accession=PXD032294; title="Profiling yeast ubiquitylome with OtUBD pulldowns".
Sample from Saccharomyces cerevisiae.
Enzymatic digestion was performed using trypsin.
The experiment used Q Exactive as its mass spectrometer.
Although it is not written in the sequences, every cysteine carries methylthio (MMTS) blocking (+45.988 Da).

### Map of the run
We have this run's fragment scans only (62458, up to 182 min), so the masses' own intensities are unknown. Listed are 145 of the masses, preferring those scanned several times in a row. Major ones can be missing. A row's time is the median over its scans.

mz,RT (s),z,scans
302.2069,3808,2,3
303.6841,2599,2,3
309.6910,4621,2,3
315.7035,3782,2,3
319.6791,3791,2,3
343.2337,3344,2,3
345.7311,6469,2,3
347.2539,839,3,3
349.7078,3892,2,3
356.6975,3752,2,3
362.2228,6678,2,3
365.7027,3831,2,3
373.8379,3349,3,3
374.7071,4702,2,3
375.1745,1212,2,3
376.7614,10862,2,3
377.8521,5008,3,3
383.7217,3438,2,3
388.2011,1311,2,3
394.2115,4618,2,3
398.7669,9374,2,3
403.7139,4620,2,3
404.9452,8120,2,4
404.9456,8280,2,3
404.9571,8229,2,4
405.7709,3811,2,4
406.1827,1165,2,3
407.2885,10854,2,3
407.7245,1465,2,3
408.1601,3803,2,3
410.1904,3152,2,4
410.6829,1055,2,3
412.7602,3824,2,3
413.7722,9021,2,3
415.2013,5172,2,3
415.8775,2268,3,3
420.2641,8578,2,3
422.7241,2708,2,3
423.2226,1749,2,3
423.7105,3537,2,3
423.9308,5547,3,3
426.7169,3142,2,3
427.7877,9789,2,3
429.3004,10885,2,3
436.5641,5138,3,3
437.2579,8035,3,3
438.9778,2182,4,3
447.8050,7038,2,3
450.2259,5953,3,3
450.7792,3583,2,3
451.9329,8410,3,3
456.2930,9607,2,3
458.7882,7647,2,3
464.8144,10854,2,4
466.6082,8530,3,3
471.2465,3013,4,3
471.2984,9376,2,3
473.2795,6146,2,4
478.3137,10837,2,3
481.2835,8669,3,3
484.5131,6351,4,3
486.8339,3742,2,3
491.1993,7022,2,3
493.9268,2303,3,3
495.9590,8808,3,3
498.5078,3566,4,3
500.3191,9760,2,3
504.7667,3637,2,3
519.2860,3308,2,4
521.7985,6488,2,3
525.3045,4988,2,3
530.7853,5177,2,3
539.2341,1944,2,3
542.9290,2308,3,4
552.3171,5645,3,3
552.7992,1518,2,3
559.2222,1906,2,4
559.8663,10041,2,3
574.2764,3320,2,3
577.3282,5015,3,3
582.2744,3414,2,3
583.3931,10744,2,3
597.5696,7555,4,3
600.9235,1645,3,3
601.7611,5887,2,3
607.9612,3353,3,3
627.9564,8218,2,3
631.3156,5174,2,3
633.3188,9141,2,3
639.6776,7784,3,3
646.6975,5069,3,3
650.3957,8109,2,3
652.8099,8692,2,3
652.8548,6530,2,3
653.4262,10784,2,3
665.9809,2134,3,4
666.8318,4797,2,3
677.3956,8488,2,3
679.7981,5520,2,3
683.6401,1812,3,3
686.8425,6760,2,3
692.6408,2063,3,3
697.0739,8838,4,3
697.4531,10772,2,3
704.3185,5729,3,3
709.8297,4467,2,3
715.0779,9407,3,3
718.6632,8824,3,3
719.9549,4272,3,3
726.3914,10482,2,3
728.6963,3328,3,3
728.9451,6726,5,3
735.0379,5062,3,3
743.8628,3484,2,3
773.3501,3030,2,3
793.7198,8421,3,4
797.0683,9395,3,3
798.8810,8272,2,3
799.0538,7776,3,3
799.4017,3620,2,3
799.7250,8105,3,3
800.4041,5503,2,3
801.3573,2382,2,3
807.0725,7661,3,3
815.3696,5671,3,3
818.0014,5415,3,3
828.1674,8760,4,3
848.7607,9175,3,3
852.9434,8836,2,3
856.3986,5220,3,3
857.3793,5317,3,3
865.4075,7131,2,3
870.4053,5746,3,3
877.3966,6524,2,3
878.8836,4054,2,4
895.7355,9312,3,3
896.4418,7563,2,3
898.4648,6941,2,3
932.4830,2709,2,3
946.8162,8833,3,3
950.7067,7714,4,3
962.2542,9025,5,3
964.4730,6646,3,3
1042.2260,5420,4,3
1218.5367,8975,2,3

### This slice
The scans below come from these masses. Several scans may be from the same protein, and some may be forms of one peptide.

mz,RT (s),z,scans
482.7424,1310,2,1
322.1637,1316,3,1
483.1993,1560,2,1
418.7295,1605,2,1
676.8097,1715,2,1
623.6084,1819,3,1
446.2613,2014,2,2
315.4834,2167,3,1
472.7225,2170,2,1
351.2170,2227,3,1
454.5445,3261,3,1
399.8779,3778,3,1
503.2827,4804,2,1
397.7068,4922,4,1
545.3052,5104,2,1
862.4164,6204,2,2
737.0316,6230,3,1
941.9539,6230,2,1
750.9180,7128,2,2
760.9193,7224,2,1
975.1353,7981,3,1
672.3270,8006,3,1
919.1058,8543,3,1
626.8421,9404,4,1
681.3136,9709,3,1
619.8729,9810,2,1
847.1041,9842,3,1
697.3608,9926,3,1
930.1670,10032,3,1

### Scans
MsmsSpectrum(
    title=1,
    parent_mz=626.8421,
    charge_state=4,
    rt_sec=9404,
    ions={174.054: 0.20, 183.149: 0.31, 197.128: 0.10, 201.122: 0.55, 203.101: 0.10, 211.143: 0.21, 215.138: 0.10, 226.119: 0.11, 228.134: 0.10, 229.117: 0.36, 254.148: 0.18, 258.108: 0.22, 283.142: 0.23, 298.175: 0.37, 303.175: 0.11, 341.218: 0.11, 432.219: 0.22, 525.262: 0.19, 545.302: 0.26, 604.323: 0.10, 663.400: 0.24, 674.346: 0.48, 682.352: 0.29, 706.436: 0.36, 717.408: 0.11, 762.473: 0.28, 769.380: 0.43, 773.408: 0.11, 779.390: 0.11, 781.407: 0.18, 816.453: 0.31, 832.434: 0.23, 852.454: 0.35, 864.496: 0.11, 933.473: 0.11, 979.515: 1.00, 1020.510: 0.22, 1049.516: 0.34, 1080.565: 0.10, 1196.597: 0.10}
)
Peak labels:
682.352  y6
769.380  y7 +S
979.515  y9 +PI
1080.565  y10 +T
203.101  b2 +TT
773.408  y15-H2O^2
298.175  b3-H2O
258.108  int AEG
Proposed sequence: TTIVVVAEGAIAADLTPISPSDVHK
Reliability: 60%
Runners-up: something unlisted [40%]

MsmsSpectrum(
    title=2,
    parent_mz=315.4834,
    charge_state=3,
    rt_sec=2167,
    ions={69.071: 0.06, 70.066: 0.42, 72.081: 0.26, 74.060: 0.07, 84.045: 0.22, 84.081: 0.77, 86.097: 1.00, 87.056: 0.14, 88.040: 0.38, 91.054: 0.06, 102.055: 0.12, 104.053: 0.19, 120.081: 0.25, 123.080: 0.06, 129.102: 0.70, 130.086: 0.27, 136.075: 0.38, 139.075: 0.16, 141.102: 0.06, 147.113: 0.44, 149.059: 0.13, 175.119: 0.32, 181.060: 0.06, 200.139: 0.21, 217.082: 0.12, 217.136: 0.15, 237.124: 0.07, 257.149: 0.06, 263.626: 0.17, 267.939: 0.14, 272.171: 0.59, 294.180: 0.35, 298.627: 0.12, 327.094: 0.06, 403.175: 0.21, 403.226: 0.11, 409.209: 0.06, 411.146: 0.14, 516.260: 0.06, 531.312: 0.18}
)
Peak labels:
147.113  y1 +K
74.060  y1^2
294.180  y2 +F
409.209  y3 +D
129.102  y1-H2O
130.086  y1-NH3
88.040  a1
217.082  a2
84.045  immonium E-H2O
84.081  immonium K-NH3
102.055  immonium E
120.081  immonium F
136.075  immonium Y
Proposed sequence: DEYKDFK
Reliability: 75%
Runners-up: something unlisted [25%]

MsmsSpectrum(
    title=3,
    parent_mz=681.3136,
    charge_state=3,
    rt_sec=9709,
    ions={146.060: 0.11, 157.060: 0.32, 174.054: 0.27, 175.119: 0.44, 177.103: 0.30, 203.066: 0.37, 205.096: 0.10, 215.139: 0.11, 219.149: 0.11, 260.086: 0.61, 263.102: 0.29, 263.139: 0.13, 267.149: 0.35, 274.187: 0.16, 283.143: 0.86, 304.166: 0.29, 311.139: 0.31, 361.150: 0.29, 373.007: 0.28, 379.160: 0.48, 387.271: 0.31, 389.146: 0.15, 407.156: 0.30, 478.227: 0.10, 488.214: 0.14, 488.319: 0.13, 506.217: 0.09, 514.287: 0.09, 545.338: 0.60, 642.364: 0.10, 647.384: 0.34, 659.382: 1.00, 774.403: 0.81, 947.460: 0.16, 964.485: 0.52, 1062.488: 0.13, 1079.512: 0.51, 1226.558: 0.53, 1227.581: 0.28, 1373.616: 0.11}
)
Peak labels: none
Proposed sequence: none found

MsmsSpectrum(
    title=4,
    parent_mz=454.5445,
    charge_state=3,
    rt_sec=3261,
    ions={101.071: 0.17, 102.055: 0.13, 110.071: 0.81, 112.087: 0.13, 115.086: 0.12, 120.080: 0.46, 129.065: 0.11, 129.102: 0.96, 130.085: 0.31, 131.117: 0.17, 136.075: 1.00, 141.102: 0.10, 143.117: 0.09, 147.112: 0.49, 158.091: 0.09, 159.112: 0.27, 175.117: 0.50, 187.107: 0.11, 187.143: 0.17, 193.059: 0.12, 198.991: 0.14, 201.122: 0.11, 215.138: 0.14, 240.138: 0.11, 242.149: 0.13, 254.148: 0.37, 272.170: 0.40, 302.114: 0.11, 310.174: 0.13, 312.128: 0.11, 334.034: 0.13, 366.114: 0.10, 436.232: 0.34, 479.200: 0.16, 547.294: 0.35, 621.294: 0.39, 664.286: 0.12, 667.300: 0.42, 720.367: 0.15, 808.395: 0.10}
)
Peak labels:
147.112  y1 +K
310.174  y2 +Y
621.294  y5 +SSH
720.367  y6 +V
366.114  b3 +M[Oxidation]M[Oxidation]A
479.200  b4 +L
129.102  y1-H2O
130.085  y1-NH3
302.114  b3-CH4SO
312.128  int SSH
110.071  immonium H
136.075  immonium Y
Proposed sequence: M[Oxidation]M[Oxidation]ALYVSSHYK
Reliability: 99%

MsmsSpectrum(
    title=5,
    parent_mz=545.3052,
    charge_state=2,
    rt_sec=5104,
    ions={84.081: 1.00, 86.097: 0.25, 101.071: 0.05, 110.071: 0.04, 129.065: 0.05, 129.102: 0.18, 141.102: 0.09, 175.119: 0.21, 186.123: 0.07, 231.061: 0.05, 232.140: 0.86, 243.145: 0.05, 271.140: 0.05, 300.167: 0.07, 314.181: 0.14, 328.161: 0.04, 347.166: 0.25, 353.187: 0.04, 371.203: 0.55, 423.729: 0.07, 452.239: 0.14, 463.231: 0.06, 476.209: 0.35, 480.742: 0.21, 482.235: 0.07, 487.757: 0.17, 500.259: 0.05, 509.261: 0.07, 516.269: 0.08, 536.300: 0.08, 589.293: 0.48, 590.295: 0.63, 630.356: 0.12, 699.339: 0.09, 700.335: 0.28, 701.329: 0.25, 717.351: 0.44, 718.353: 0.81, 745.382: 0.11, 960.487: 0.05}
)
Peak labels:
175.119  y1 +R
232.140  y2 +G
630.356  b5
745.382  b6 +D
536.300  p-H2O^2
84.081  immonium K-NH3
86.097  immonium L/I
101.071  immonium Q
Proposed sequence: LQM[Oxidation]LKDLGR
Reliability: 50%
Runners-up: something unlisted [50%]

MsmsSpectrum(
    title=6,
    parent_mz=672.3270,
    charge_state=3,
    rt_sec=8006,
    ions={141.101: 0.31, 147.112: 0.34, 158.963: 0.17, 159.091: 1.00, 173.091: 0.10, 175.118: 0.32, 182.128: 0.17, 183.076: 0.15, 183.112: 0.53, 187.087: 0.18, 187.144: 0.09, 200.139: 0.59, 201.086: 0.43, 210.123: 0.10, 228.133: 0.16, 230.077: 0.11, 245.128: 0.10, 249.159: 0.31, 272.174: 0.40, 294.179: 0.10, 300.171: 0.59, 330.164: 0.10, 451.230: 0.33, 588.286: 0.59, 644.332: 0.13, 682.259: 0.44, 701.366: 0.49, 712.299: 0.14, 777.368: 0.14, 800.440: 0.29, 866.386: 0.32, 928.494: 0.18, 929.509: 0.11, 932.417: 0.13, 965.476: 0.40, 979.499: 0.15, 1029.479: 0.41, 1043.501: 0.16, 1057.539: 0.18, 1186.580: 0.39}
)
Peak labels:
175.118  y1 +R
451.230  y3 +FE
588.286  y4 +H
701.366  y5 +L
800.440  y6 +V
928.494  y7 +Q
1057.539  y8 +E
1186.580  y9 +E
228.133  b2 +QV
210.123  b2-H2O
712.299  b6-H2O
200.139  a2
230.077  int DN
159.091  immonium W
Proposed sequence: QVWSDNVEEQVLHFER
Reliability: 99%

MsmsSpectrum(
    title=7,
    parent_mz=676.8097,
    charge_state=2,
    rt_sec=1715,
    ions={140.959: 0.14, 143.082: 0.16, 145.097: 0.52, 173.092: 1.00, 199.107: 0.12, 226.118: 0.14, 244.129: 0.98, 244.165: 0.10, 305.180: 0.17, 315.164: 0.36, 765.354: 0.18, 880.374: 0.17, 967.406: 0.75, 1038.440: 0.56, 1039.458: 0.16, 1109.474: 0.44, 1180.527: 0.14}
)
Peak labels:
305.180  y3 +SAK
765.354  y7
880.374  y8 +D
967.406  y9 +S
1038.440  y10 +A
1109.474  y11 +A
1180.527  y12 +A
173.092  b2 +TA
244.129  b3 +A
315.164  b4 +A
226.118  b3-H2O
145.097  a2
143.082  int AA
Proposed sequence: TAAAASDMNNTSAK
Reliability: 99%

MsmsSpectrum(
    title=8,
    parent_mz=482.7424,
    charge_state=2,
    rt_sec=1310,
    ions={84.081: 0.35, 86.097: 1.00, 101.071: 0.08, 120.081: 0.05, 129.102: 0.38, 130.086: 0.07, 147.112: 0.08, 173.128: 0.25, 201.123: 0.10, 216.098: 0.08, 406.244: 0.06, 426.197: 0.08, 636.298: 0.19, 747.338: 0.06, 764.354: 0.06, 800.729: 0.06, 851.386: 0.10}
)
Peak labels:
147.112  y1 +K
406.244  y3 +KM
636.298  y5 +DD
764.354  y6 +Q
851.386  y7 +S
426.197  y7^2
201.123  b2 +LS
129.102  y1-H2O
130.086  y1-NH3
747.338  y6-NH3
173.128  a2
216.098  int SQ
84.081  immonium K-NH3
86.097  immonium L/I
101.071  immonium Q
Proposed sequence: LSQDDKMK
Reliability: 99%

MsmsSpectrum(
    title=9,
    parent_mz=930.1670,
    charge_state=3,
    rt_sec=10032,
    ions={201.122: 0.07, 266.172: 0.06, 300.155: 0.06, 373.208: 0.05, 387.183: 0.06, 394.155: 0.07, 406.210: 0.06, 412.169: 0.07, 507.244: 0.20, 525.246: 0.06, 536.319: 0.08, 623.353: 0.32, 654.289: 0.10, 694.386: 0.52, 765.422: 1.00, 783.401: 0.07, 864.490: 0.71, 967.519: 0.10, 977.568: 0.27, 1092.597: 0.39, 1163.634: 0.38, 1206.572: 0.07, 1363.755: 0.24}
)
Peak labels:
536.319  y4
623.353  y5 +S
694.386  y6 +A
765.422  y7 +A
864.490  y8 +V
977.568  y9 +L
1092.597  y10 +D
1163.634  y11 +A
1363.755  y13 +SL
783.401  b6
967.519  b8 +LA
406.210  y3-NH3
201.122  int IS
300.155  int LAD
387.183  int SLAD
Proposed sequence: LKNYTYLATENISLADLVAASIFTR selected as M+1
Reliability: 75%
Runners-up: LKNYTYLATEN[Deamidated]ISLADLVAASIFTR [15%]

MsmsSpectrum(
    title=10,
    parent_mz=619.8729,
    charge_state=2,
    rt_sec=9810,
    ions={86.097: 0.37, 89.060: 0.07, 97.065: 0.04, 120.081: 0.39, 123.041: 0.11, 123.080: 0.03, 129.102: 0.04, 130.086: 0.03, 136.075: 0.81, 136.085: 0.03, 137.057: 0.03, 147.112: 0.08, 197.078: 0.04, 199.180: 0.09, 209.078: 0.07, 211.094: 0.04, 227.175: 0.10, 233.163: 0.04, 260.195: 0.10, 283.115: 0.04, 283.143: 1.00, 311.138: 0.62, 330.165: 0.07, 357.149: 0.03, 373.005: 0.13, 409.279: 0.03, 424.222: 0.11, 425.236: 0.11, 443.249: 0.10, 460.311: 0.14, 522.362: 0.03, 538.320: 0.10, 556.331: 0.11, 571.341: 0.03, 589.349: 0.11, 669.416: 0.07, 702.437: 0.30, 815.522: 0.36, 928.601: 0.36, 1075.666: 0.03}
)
Peak labels:
147.112  y1 +K
260.195  y2 +I
460.311  y4 +SL
589.349  y5 +E
702.437  y6 +L
815.522  y7 +L
928.601  y8 +I
1075.666  y9 +F
311.138  b2 +YF
424.222  b3 +I
129.102  y1-H2O
130.086  y1-NH3
571.341  y5-H2O
283.143  a2
199.180  int IL-CO
227.175  int IL
330.165  int LES
443.249  int LLES
86.097  immonium L/I
120.081  immonium F
136.075  immonium Y
Proposed sequence: YFILLESLIK
Reliability: 99%

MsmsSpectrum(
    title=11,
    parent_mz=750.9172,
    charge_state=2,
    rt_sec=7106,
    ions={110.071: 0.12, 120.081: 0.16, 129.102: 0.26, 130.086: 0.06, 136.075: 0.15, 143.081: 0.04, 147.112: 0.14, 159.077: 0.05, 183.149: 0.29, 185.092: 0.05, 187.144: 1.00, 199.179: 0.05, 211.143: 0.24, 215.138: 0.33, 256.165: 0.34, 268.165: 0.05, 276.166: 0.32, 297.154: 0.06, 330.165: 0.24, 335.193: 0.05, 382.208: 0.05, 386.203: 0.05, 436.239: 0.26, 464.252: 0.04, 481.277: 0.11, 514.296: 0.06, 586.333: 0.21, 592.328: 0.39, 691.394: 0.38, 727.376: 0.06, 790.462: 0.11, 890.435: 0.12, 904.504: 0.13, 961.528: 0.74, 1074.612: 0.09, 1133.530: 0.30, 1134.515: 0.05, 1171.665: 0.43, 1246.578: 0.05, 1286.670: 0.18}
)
Peak labels:
147.112  y1 +K
1286.670  y12
215.138  b2 +TL
386.203  b4 +GN
129.102  y1-H2O
130.086  y1-NH3
691.394  y13-H2O^2
481.277  b5-H2O
187.144  a2
382.208  int GNIP
Proposed sequence: TLGNIPEVKTAETK
Reliability: 45%
Runners-up: something unlisted [55%]

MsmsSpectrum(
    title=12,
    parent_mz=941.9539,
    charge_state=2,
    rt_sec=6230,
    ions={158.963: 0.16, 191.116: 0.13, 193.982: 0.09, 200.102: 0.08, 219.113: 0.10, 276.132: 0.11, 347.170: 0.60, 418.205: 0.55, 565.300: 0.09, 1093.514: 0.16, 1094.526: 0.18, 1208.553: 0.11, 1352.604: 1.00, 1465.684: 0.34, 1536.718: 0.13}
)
Peak labels:
565.300  y4
1093.514  y9
1208.553  y10 +D
1352.604  y12 +GS
1465.684  y13 +I
1536.718  y14 +A
219.113  b2 +AF
347.170  b3 +Q
418.205  b4 +A
191.116  a2
200.102  int QA
276.132  int FQ
1094.526  y9 M+1
Proposed sequence: AFQAIGSDGNEVEYNLR
Reliability: 90%

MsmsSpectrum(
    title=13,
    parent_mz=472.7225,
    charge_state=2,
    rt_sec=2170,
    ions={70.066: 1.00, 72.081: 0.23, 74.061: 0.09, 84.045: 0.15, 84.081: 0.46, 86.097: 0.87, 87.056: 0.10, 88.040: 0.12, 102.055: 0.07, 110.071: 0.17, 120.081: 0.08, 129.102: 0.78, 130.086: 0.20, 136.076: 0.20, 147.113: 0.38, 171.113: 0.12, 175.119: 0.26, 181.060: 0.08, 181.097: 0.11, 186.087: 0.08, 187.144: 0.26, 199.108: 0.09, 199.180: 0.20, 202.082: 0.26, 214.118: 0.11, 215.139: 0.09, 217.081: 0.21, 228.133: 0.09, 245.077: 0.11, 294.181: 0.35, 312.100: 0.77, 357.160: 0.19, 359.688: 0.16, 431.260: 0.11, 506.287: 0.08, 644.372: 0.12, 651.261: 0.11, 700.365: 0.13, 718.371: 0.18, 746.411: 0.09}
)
Peak labels:
147.113  y1 +K
294.181  y2 +F
700.365  y5 +YKD
245.077  b2 +DE
651.261  b5 +YKD
129.102  y1-H2O
130.086  y1-NH3
88.040  a1
217.081  a2
84.045  immonium E-H2O
84.081  immonium K-NH3
102.055  immonium E
120.081  immonium F
136.076  immonium Y
Proposed sequence: DEYKDFK
Reliability: 95%

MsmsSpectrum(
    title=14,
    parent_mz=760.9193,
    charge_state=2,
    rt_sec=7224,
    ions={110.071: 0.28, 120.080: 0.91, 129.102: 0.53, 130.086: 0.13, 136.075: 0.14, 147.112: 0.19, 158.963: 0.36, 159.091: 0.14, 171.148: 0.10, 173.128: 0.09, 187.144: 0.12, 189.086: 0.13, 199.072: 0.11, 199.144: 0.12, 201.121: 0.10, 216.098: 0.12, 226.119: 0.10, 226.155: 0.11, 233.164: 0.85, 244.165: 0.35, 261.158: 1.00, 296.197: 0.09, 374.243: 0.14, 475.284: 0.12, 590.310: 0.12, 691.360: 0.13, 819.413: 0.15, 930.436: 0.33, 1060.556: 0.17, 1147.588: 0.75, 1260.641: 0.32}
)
Peak labels:
147.112  y1 +K
475.284  y4 +TLN
590.310  y5 +D
691.360  y6 +T
819.413  y7 +Q
1060.556  y9 +LQ
261.158  b2 +LF
374.243  b3 +L
1147.588  b10
129.102  y1-H2O
130.086  y1-NH3
930.436  y8-NH3
233.164  a2
173.128  int LS-CO
201.121  int LS
120.080  immonium F
Proposed sequence: LFLSLQQTDTLNK
Reliability: 98%

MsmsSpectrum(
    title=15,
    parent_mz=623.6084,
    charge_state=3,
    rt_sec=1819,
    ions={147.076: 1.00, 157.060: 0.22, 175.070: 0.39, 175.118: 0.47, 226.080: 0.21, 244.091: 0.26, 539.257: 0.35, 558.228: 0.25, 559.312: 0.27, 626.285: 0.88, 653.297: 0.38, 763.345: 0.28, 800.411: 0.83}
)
Peak labels:
175.118  y1 +R
539.257  y4 +YSN
626.285  y5 +S
763.345  y6 +H
653.297  y11^2
175.070  b2 +SS
157.060  b2-H2O
244.091  b3-H2O
147.076  a2
Proposed sequence: SSSSNTLNNNSHSYSNR
Reliability: 90%

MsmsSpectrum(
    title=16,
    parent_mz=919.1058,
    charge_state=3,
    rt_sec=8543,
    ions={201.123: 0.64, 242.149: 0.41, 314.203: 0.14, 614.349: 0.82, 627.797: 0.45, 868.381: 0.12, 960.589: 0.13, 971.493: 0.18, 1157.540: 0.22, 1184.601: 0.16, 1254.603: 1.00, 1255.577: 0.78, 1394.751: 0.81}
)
Peak labels: none
Proposed sequence: none found

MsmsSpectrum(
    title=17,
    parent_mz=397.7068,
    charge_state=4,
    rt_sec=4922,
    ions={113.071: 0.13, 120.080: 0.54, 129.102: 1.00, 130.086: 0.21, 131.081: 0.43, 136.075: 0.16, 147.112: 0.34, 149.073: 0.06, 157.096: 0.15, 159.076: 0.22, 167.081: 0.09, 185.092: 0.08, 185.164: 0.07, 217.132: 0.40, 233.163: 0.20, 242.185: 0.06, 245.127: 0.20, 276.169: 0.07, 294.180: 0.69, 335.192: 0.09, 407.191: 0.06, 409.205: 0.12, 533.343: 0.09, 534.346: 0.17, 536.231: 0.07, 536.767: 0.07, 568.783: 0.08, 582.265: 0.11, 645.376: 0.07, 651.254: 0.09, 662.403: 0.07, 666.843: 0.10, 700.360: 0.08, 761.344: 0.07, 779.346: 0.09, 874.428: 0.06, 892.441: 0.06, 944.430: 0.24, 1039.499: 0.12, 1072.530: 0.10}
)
Compared with scan 13, the neutral mass is about 643.37 Da heavier. Shared peaks include scan 13's y1, y2 and y5.
Peak labels:
147.112  y1 +K
294.180  y2 +F
409.205  y3 +D
700.360  y5 +YK
944.430  y7 +DE
1072.530  y8 +K
536.767  y8^2
666.843  y10^2 +FL
159.076  b2 +AS
129.102  y1-H2O
130.086  y1-NH3
276.169  y2-H2O
131.081  a2
157.096  int SP-CO
167.081  int SP-H2O
185.092  int SP
217.132  int PF-CO
242.185  int LK
245.127  int PF
407.191  int YKD
536.231  int KDEY
120.080  immonium F
136.075  immonium Y
Proposed sequence: ASPFLKDEYKDFK
Reliability: 99%

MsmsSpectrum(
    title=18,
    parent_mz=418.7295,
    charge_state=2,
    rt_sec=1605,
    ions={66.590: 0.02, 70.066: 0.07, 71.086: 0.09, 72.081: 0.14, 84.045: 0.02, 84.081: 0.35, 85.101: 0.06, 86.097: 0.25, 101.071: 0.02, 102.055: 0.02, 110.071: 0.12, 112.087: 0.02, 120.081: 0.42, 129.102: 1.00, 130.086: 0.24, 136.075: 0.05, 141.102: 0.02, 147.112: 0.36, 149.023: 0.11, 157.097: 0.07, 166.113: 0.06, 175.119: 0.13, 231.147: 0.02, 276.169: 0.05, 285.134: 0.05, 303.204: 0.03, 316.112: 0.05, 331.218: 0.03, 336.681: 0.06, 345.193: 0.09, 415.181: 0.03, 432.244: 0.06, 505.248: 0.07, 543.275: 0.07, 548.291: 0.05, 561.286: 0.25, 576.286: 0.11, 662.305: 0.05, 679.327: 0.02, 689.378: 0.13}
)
Peak labels:
147.112  y1 +K
303.204  y3 +GV
432.244  y4 +E
561.286  y5 +E
689.378  y6 +K
345.193  y6^2
276.169  b2 +FK
129.102  y1-H2O
130.086  y1-NH3
543.275  y5-H2O
336.681  y6-NH3^2
316.112  int EEG
415.181  int EEGV
72.081  immonium V
84.045  immonium E-H2O
84.081  immonium K-NH3
102.055  immonium E
120.081  immonium F
Proposed sequence: FKEEGVK
Reliability: 99%

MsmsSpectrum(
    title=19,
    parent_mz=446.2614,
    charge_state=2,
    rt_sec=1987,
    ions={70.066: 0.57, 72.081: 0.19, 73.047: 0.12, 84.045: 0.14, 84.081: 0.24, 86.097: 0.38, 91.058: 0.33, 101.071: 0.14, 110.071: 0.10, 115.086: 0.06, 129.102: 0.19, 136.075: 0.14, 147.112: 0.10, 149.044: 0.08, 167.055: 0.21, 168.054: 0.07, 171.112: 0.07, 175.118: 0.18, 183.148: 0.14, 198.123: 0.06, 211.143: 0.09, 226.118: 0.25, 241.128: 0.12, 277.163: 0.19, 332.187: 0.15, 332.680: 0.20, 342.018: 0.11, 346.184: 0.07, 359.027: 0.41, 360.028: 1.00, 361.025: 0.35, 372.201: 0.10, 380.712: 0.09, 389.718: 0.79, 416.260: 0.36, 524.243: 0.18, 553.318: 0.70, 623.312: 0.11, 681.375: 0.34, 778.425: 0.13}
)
Peak labels:
175.118  y1 +R
416.260  y4 +GLA
553.318  y5 +H
277.163  y5^2
681.375  y6 +Q
778.425  y7 +P
389.718  y7^2
211.143  b2 +LP
332.680  y6-NH3^2
183.148  a2
171.112  int GL
198.123  int PQ-CO
226.118  int PQ
70.066  immonium P
84.045  immonium Q-NH3
86.097  immonium L/I
101.071  immonium Q
110.071  immonium H
Proposed sequence: LPQHGLAR
Reliability: 99%

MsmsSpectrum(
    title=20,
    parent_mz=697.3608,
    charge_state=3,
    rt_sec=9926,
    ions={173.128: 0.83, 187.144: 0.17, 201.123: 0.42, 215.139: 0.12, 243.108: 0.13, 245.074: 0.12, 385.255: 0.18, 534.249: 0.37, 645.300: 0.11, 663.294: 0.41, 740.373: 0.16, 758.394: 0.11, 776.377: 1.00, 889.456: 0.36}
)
Peak labels:
385.255  y3 +PIR
534.249  y4 +C
663.294  y5 +E
776.377  y6 +L
889.456  y7 +L
201.123  b2 +TV
645.300  b6
758.394  b7 +I
740.373  b7-H2O
173.128  a2
243.108  int NQ
245.074  int DE
Proposed sequence: TVSLDEISLNQLLECPIR selected as M+1
Reliability: 90%

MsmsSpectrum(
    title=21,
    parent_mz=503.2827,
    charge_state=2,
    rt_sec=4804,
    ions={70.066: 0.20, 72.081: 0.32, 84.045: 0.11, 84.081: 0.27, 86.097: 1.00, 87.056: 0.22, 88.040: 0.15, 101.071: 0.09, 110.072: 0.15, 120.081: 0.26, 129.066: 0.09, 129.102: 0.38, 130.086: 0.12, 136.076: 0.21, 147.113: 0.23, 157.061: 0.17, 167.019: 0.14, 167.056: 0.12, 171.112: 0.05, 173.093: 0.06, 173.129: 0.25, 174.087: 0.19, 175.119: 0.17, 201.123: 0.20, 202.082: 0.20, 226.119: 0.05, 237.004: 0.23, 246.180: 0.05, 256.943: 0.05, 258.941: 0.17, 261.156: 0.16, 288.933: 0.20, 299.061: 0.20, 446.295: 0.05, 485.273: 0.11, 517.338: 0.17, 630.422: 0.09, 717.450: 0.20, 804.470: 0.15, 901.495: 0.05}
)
Peak labels:
147.113  y1 +K
246.180  y2 +V
446.295  y4 +SL
517.338  y5 +A
630.422  y6 +L
717.450  y7 +S
804.470  y8 +S
202.082  b2 +NS
129.102  y1-H2O
130.086  y1-NH3
87.056  a1
174.087  a2
173.129  int SL-CO
201.123  int SL
72.081  immonium V
84.081  immonium K-NH3
86.097  immonium L/I
Proposed sequence: NSSSLASLVK
Reliability: 99%

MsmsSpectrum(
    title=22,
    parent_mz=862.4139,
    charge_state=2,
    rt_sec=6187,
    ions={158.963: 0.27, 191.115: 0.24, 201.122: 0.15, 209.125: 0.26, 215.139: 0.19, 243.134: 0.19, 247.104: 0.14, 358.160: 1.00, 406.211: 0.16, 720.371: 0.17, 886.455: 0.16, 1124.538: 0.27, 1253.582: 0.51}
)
Peak labels:
406.211  y4
720.371  y7 +SNL
1124.538  y11
1253.582  y12 +E
243.134  b2 +IE
358.160  b3 +D
215.139  a2
Proposed sequence: IEDIEGTM[Oxidation]VSNLAGMK
Reliability: 90%

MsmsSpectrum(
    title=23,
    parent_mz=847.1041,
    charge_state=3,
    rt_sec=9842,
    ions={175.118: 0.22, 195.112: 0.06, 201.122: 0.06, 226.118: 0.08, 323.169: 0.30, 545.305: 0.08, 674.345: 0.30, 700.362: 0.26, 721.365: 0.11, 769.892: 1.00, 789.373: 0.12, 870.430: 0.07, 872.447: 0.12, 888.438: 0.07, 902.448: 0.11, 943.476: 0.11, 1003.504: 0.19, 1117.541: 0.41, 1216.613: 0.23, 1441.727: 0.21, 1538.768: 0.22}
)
Peak labels:
175.118  y1 +R
545.305  y4 +QLE
674.345  y5 +E
789.373  y6 +D
902.448  y7 +L
1003.504  y8 +T
1117.541  y9 +N
1216.613  y10 +V
1441.727  y12 +PQ
721.365  y12^2
1538.768  y13 +P
769.892  y13^2
888.438  b8
870.430  b8-H2O
195.112  int PP
226.118  int PQ
323.169  int PPQ
Proposed sequence: EAFNLEALLPPQVNTLDEQLER
Reliability: 99%

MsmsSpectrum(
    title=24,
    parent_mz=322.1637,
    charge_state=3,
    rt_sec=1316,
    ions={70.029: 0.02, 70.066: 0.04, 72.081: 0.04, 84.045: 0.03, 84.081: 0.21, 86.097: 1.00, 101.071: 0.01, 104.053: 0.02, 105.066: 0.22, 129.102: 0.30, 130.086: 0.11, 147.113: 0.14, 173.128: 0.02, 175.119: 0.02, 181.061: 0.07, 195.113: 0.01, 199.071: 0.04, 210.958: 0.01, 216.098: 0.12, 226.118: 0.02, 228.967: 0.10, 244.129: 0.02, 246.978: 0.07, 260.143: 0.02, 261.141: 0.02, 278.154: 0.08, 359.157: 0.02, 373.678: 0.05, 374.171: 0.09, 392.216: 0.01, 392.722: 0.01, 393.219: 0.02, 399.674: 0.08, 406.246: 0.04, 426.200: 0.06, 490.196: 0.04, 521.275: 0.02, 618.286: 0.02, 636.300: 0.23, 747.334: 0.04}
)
The same neutral mass as scan 8, in a different charge state and at about the same time. The peaks in common include that scan's y1, y3, y5 and y7^2.
Peak labels:
147.113  y1 +K
278.154  y2 +M
406.246  y3 +K
521.275  y4 +D
261.141  y4^2
636.300  y5 +D
426.200  y7^2 +SQ
129.102  y1-H2O
130.086  y1-NH3
260.143  y2-H2O
195.113  y3-NH3^2
618.286  y5-H2O
747.334  y6-NH3
373.678  y6-H2O^2
374.171  y6-NH3^2
173.128  a2
216.098  int SQ
244.129  int DK
359.157  int DDK
490.196  int DDKM
84.045  immonium Q-NH3
84.081  immonium K-NH3
86.097  immonium L/I
101.071  immonium Q
104.053  immonium M
Proposed sequence: LSQDDKMK
Reliability: 99%

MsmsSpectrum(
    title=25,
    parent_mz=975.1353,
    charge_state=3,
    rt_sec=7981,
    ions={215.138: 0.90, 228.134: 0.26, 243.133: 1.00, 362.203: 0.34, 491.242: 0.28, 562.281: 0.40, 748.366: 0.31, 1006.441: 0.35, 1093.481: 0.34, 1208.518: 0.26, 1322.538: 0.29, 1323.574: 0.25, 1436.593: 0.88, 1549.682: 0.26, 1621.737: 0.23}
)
Peak labels:
362.203  y3 +SQK
491.242  y4 +E
562.281  y5 +A
748.366  y6 +W
1006.441  y8 +EE
1093.481  y9 +S
1322.538  y11 +DN
1436.593  y12 +N
1549.682  y13 +I
243.133  b2 +EL
215.138  a2
228.134  int IN
Proposed sequence: ELINSLNLDKYAINDNSEEWAESQK
Reliability: 90%

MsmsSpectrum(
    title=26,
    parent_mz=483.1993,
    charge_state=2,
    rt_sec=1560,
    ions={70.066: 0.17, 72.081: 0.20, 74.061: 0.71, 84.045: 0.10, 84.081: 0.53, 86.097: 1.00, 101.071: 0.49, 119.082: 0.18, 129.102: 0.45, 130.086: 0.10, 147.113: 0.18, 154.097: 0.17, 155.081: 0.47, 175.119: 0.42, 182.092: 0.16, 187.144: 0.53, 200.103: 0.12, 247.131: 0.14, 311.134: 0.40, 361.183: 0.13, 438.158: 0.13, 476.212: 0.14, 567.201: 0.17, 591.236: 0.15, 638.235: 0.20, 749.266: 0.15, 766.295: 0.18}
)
Peak labels:
175.119  y1 +R
438.158  y3 +NC
567.201  y4 +E
638.235  y5 +A
766.295  y6 +Q
200.103  b2 +QA
749.266  y6-NH3
182.092  b2-H2O
311.134  b3-NH3
101.071  a1
84.045  immonium E-H2O
Proposed sequence: QAQAENCR
Reliability: 99%

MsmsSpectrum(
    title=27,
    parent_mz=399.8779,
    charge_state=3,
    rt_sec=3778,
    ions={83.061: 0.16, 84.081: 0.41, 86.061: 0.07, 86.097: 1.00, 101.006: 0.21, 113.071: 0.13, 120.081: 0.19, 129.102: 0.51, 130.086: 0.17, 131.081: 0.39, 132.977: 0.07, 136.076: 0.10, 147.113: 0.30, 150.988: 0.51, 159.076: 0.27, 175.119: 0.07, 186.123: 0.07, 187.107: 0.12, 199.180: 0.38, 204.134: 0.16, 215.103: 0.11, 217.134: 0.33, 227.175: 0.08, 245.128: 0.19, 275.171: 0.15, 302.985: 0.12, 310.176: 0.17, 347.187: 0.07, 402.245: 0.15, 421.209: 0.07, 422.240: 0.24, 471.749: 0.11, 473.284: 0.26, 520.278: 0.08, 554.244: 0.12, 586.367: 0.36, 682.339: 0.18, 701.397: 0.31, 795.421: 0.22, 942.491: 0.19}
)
Relative to scan 17, the neutral mass is about 390.19 Da lighter. The peaks in common include scan 17's b2 and y1. Moved by the same mass, divided by the ion's charge: scan 17's y5 to 310.176 (y2 here), y7 to 554.244 (y4 here), y8 to 682.339 (y5 here), y10^2 to 471.749 (y7^2 here).
Peak labels:
147.113  y1 +K
310.176  y2 +Y
554.244  y4 +DE
682.339  y5 +K
795.421  y6 +L
942.491  y7 +F
471.749  y7^2
520.278  y8^2 +P
347.187  y8^3
159.076  b2 +AS
129.102  y1-H2O
130.086  y1-NH3
421.209  y3-H2O
131.081  a2
217.134  int PF-CO
245.128  int PF
84.081  immonium K-NH3
86.097  immonium L/I
120.081  immonium F
136.076  immonium Y
Proposed sequence: ASPFLKDEYK
Reliability: 99%
Probably co-isolated: VDLALNR, 2+, precursor 400.74. Ions: y1 175.119, b2 215.103, y3 402.245, y4 473.284, y5 586.367, y6 701.397

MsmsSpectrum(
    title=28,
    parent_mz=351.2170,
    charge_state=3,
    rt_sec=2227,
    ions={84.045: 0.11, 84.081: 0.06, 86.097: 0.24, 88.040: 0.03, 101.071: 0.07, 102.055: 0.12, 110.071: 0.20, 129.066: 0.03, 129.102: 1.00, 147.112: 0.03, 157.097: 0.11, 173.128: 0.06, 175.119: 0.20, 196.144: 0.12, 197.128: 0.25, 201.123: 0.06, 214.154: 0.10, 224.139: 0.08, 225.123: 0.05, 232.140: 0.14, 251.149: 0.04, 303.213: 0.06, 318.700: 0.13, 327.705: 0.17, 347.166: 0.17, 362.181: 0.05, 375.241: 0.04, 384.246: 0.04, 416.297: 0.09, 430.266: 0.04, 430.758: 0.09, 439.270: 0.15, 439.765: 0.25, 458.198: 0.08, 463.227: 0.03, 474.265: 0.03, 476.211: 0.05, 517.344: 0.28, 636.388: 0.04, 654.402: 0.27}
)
Peak labels:
175.119  y1 +R
303.213  y2 +K
416.297  y3 +L
517.344  y4 +T
654.402  y5 +H
327.705  y5^2
384.246  y6^2 +I
157.097  b2 +GV
636.388  y5-H2O
318.700  y5-H2O^2
375.241  y6-H2O^2
439.765  y7-NH3^2
129.102  a2
251.149  int IH
84.045  immonium Q-NH3
84.081  immonium K-NH3
86.097  immonium L/I
101.071  immonium Q
110.071  immonium H
Proposed sequence: GVQIHTLKR
Reliability: 99%

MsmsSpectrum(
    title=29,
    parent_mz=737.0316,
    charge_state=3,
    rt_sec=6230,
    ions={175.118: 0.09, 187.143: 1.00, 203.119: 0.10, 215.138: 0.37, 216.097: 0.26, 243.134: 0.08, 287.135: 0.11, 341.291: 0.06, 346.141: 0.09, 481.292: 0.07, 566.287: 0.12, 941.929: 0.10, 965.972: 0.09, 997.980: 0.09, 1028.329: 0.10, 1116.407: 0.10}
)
Peak labels:
175.118  y1 +R
566.287  y4 +EYV
997.980  y16^2
215.138  b2 +TI
187.143  a2
243.134  int IE
Proposed sequence: TILTVM[Oxidation]RPDIENEDEYVR
Reliability: 60%
Runners-up: something unlisted [40%]

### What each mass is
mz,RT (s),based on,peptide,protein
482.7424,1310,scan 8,LSQDDKMK,CAM1
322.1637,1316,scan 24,LSQDDKMK,CAM1
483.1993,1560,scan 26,QAQAENCR,SSO2
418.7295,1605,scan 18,FKEEGVK,ILS1
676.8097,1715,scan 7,TAAAASDMNNTSAK,NVJ2
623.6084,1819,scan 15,SSSSNTLNNNSHSYSNR,ART5
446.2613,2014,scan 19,LPQHGLAR,YMR099C
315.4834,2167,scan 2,DEYKDFK (uncertain),"CAM1, if the peptide is right"
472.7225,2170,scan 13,DEYKDFK,CAM1
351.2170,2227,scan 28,GVQIHTLKR,YMR099C
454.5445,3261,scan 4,M[Oxidation]M[Oxidation]ALYVSSHYK,KRE33
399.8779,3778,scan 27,ASPFLKDEYK,CAM1
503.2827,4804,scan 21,NSSSLASLVK,ART5
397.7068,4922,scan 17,ASPFLKDEYKDFK,CAM1
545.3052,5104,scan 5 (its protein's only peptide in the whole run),LQM[Oxidation]LKDLGR (uncertain),"YKR015C, if the peptide is right (rests on one peptide)"
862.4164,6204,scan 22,IEDIEGTM[Oxidation]VSNLAGMK,YMR099C
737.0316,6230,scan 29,TILTVM[Oxidation]RPDIENEDEYVR (uncertain),"HSH155, if the peptide is right"
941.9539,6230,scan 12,AFQAIGSDGNEVEYNLR,SEC3
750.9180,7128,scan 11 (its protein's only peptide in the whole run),TLGNIPEVKTAETK (only a guess),"UBP9, if the peptide is right (rests on one peptide)"
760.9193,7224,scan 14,LFLSLQQTDTLNK,NVJ2
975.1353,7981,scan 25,ELINSLNLDKYAINDNSEEWAESQK,KRE33
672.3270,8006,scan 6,QVWSDNVEEQVLHFER,SEC3
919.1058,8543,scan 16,no label,-
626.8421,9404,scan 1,TTIVVVAEGAIAADLTPISPSDVHK (uncertain),"PFK2, if the peptide is right"
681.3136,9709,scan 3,no label,-
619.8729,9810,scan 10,YFILLESLIK,ILS1
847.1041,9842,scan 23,EAFNLEALLPPQVNTLDEQLER,MAE1
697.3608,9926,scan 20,TVSLDEISLNQLLECPIR selected as M+1,SEC3
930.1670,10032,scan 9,LKNYTYLATENISLADLVAASIFTR selected as M+1 (uncertain),CAM1

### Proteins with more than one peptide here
- Scans 4 and 25: 2 peptides of RNA cytidine acetyltransferase (KRE33, P53914). These scans cover residues 537-547 and 985-1009 of its 1056 residues.
- Scans 6, 12 and 20: 3 peptides of Exocyst complex component SEC3 (SEC3, P33332). These scans cover residues 736-753, 770-786 and 1054-1069 of its 1336 residues.
- Scans 7 and 14: 2 peptides of Nucleus-vacuole junction protein 2 (NVJ2, Q06833). These scans cover residues 318-330 and 520-533 of its 770 residues.
- Scans 8, 9, 13, 17, 24 and 27: 5 peptides of Elongation factor 1-gamma 1 (CAM1, P29547). These scans cover residues 73-80, 147-171 and 197-209 of its 415 residues. Scan 2 may belong here too.
- Scans 10 and 18: 2 peptides of Isoleucine--tRNA ligase, cytoplasmic (ILS1, P09436). These scans cover residues 254-263 and 642-648 of its 1072 residues.
- Scans 15 and 21: 2 peptides of Arrestin-related trafficking adapter 5 (ART5, P53244). These scans cover residues 89-98 and 201-217 of its 586 residues.
- Scans 19, 22 and 28: 3 peptides of Glucose-6-phosphate 1-epimerase (YMR099C, Q03161). These scans cover residues 79-86, 164-179 and 221-229 of its 297 residues.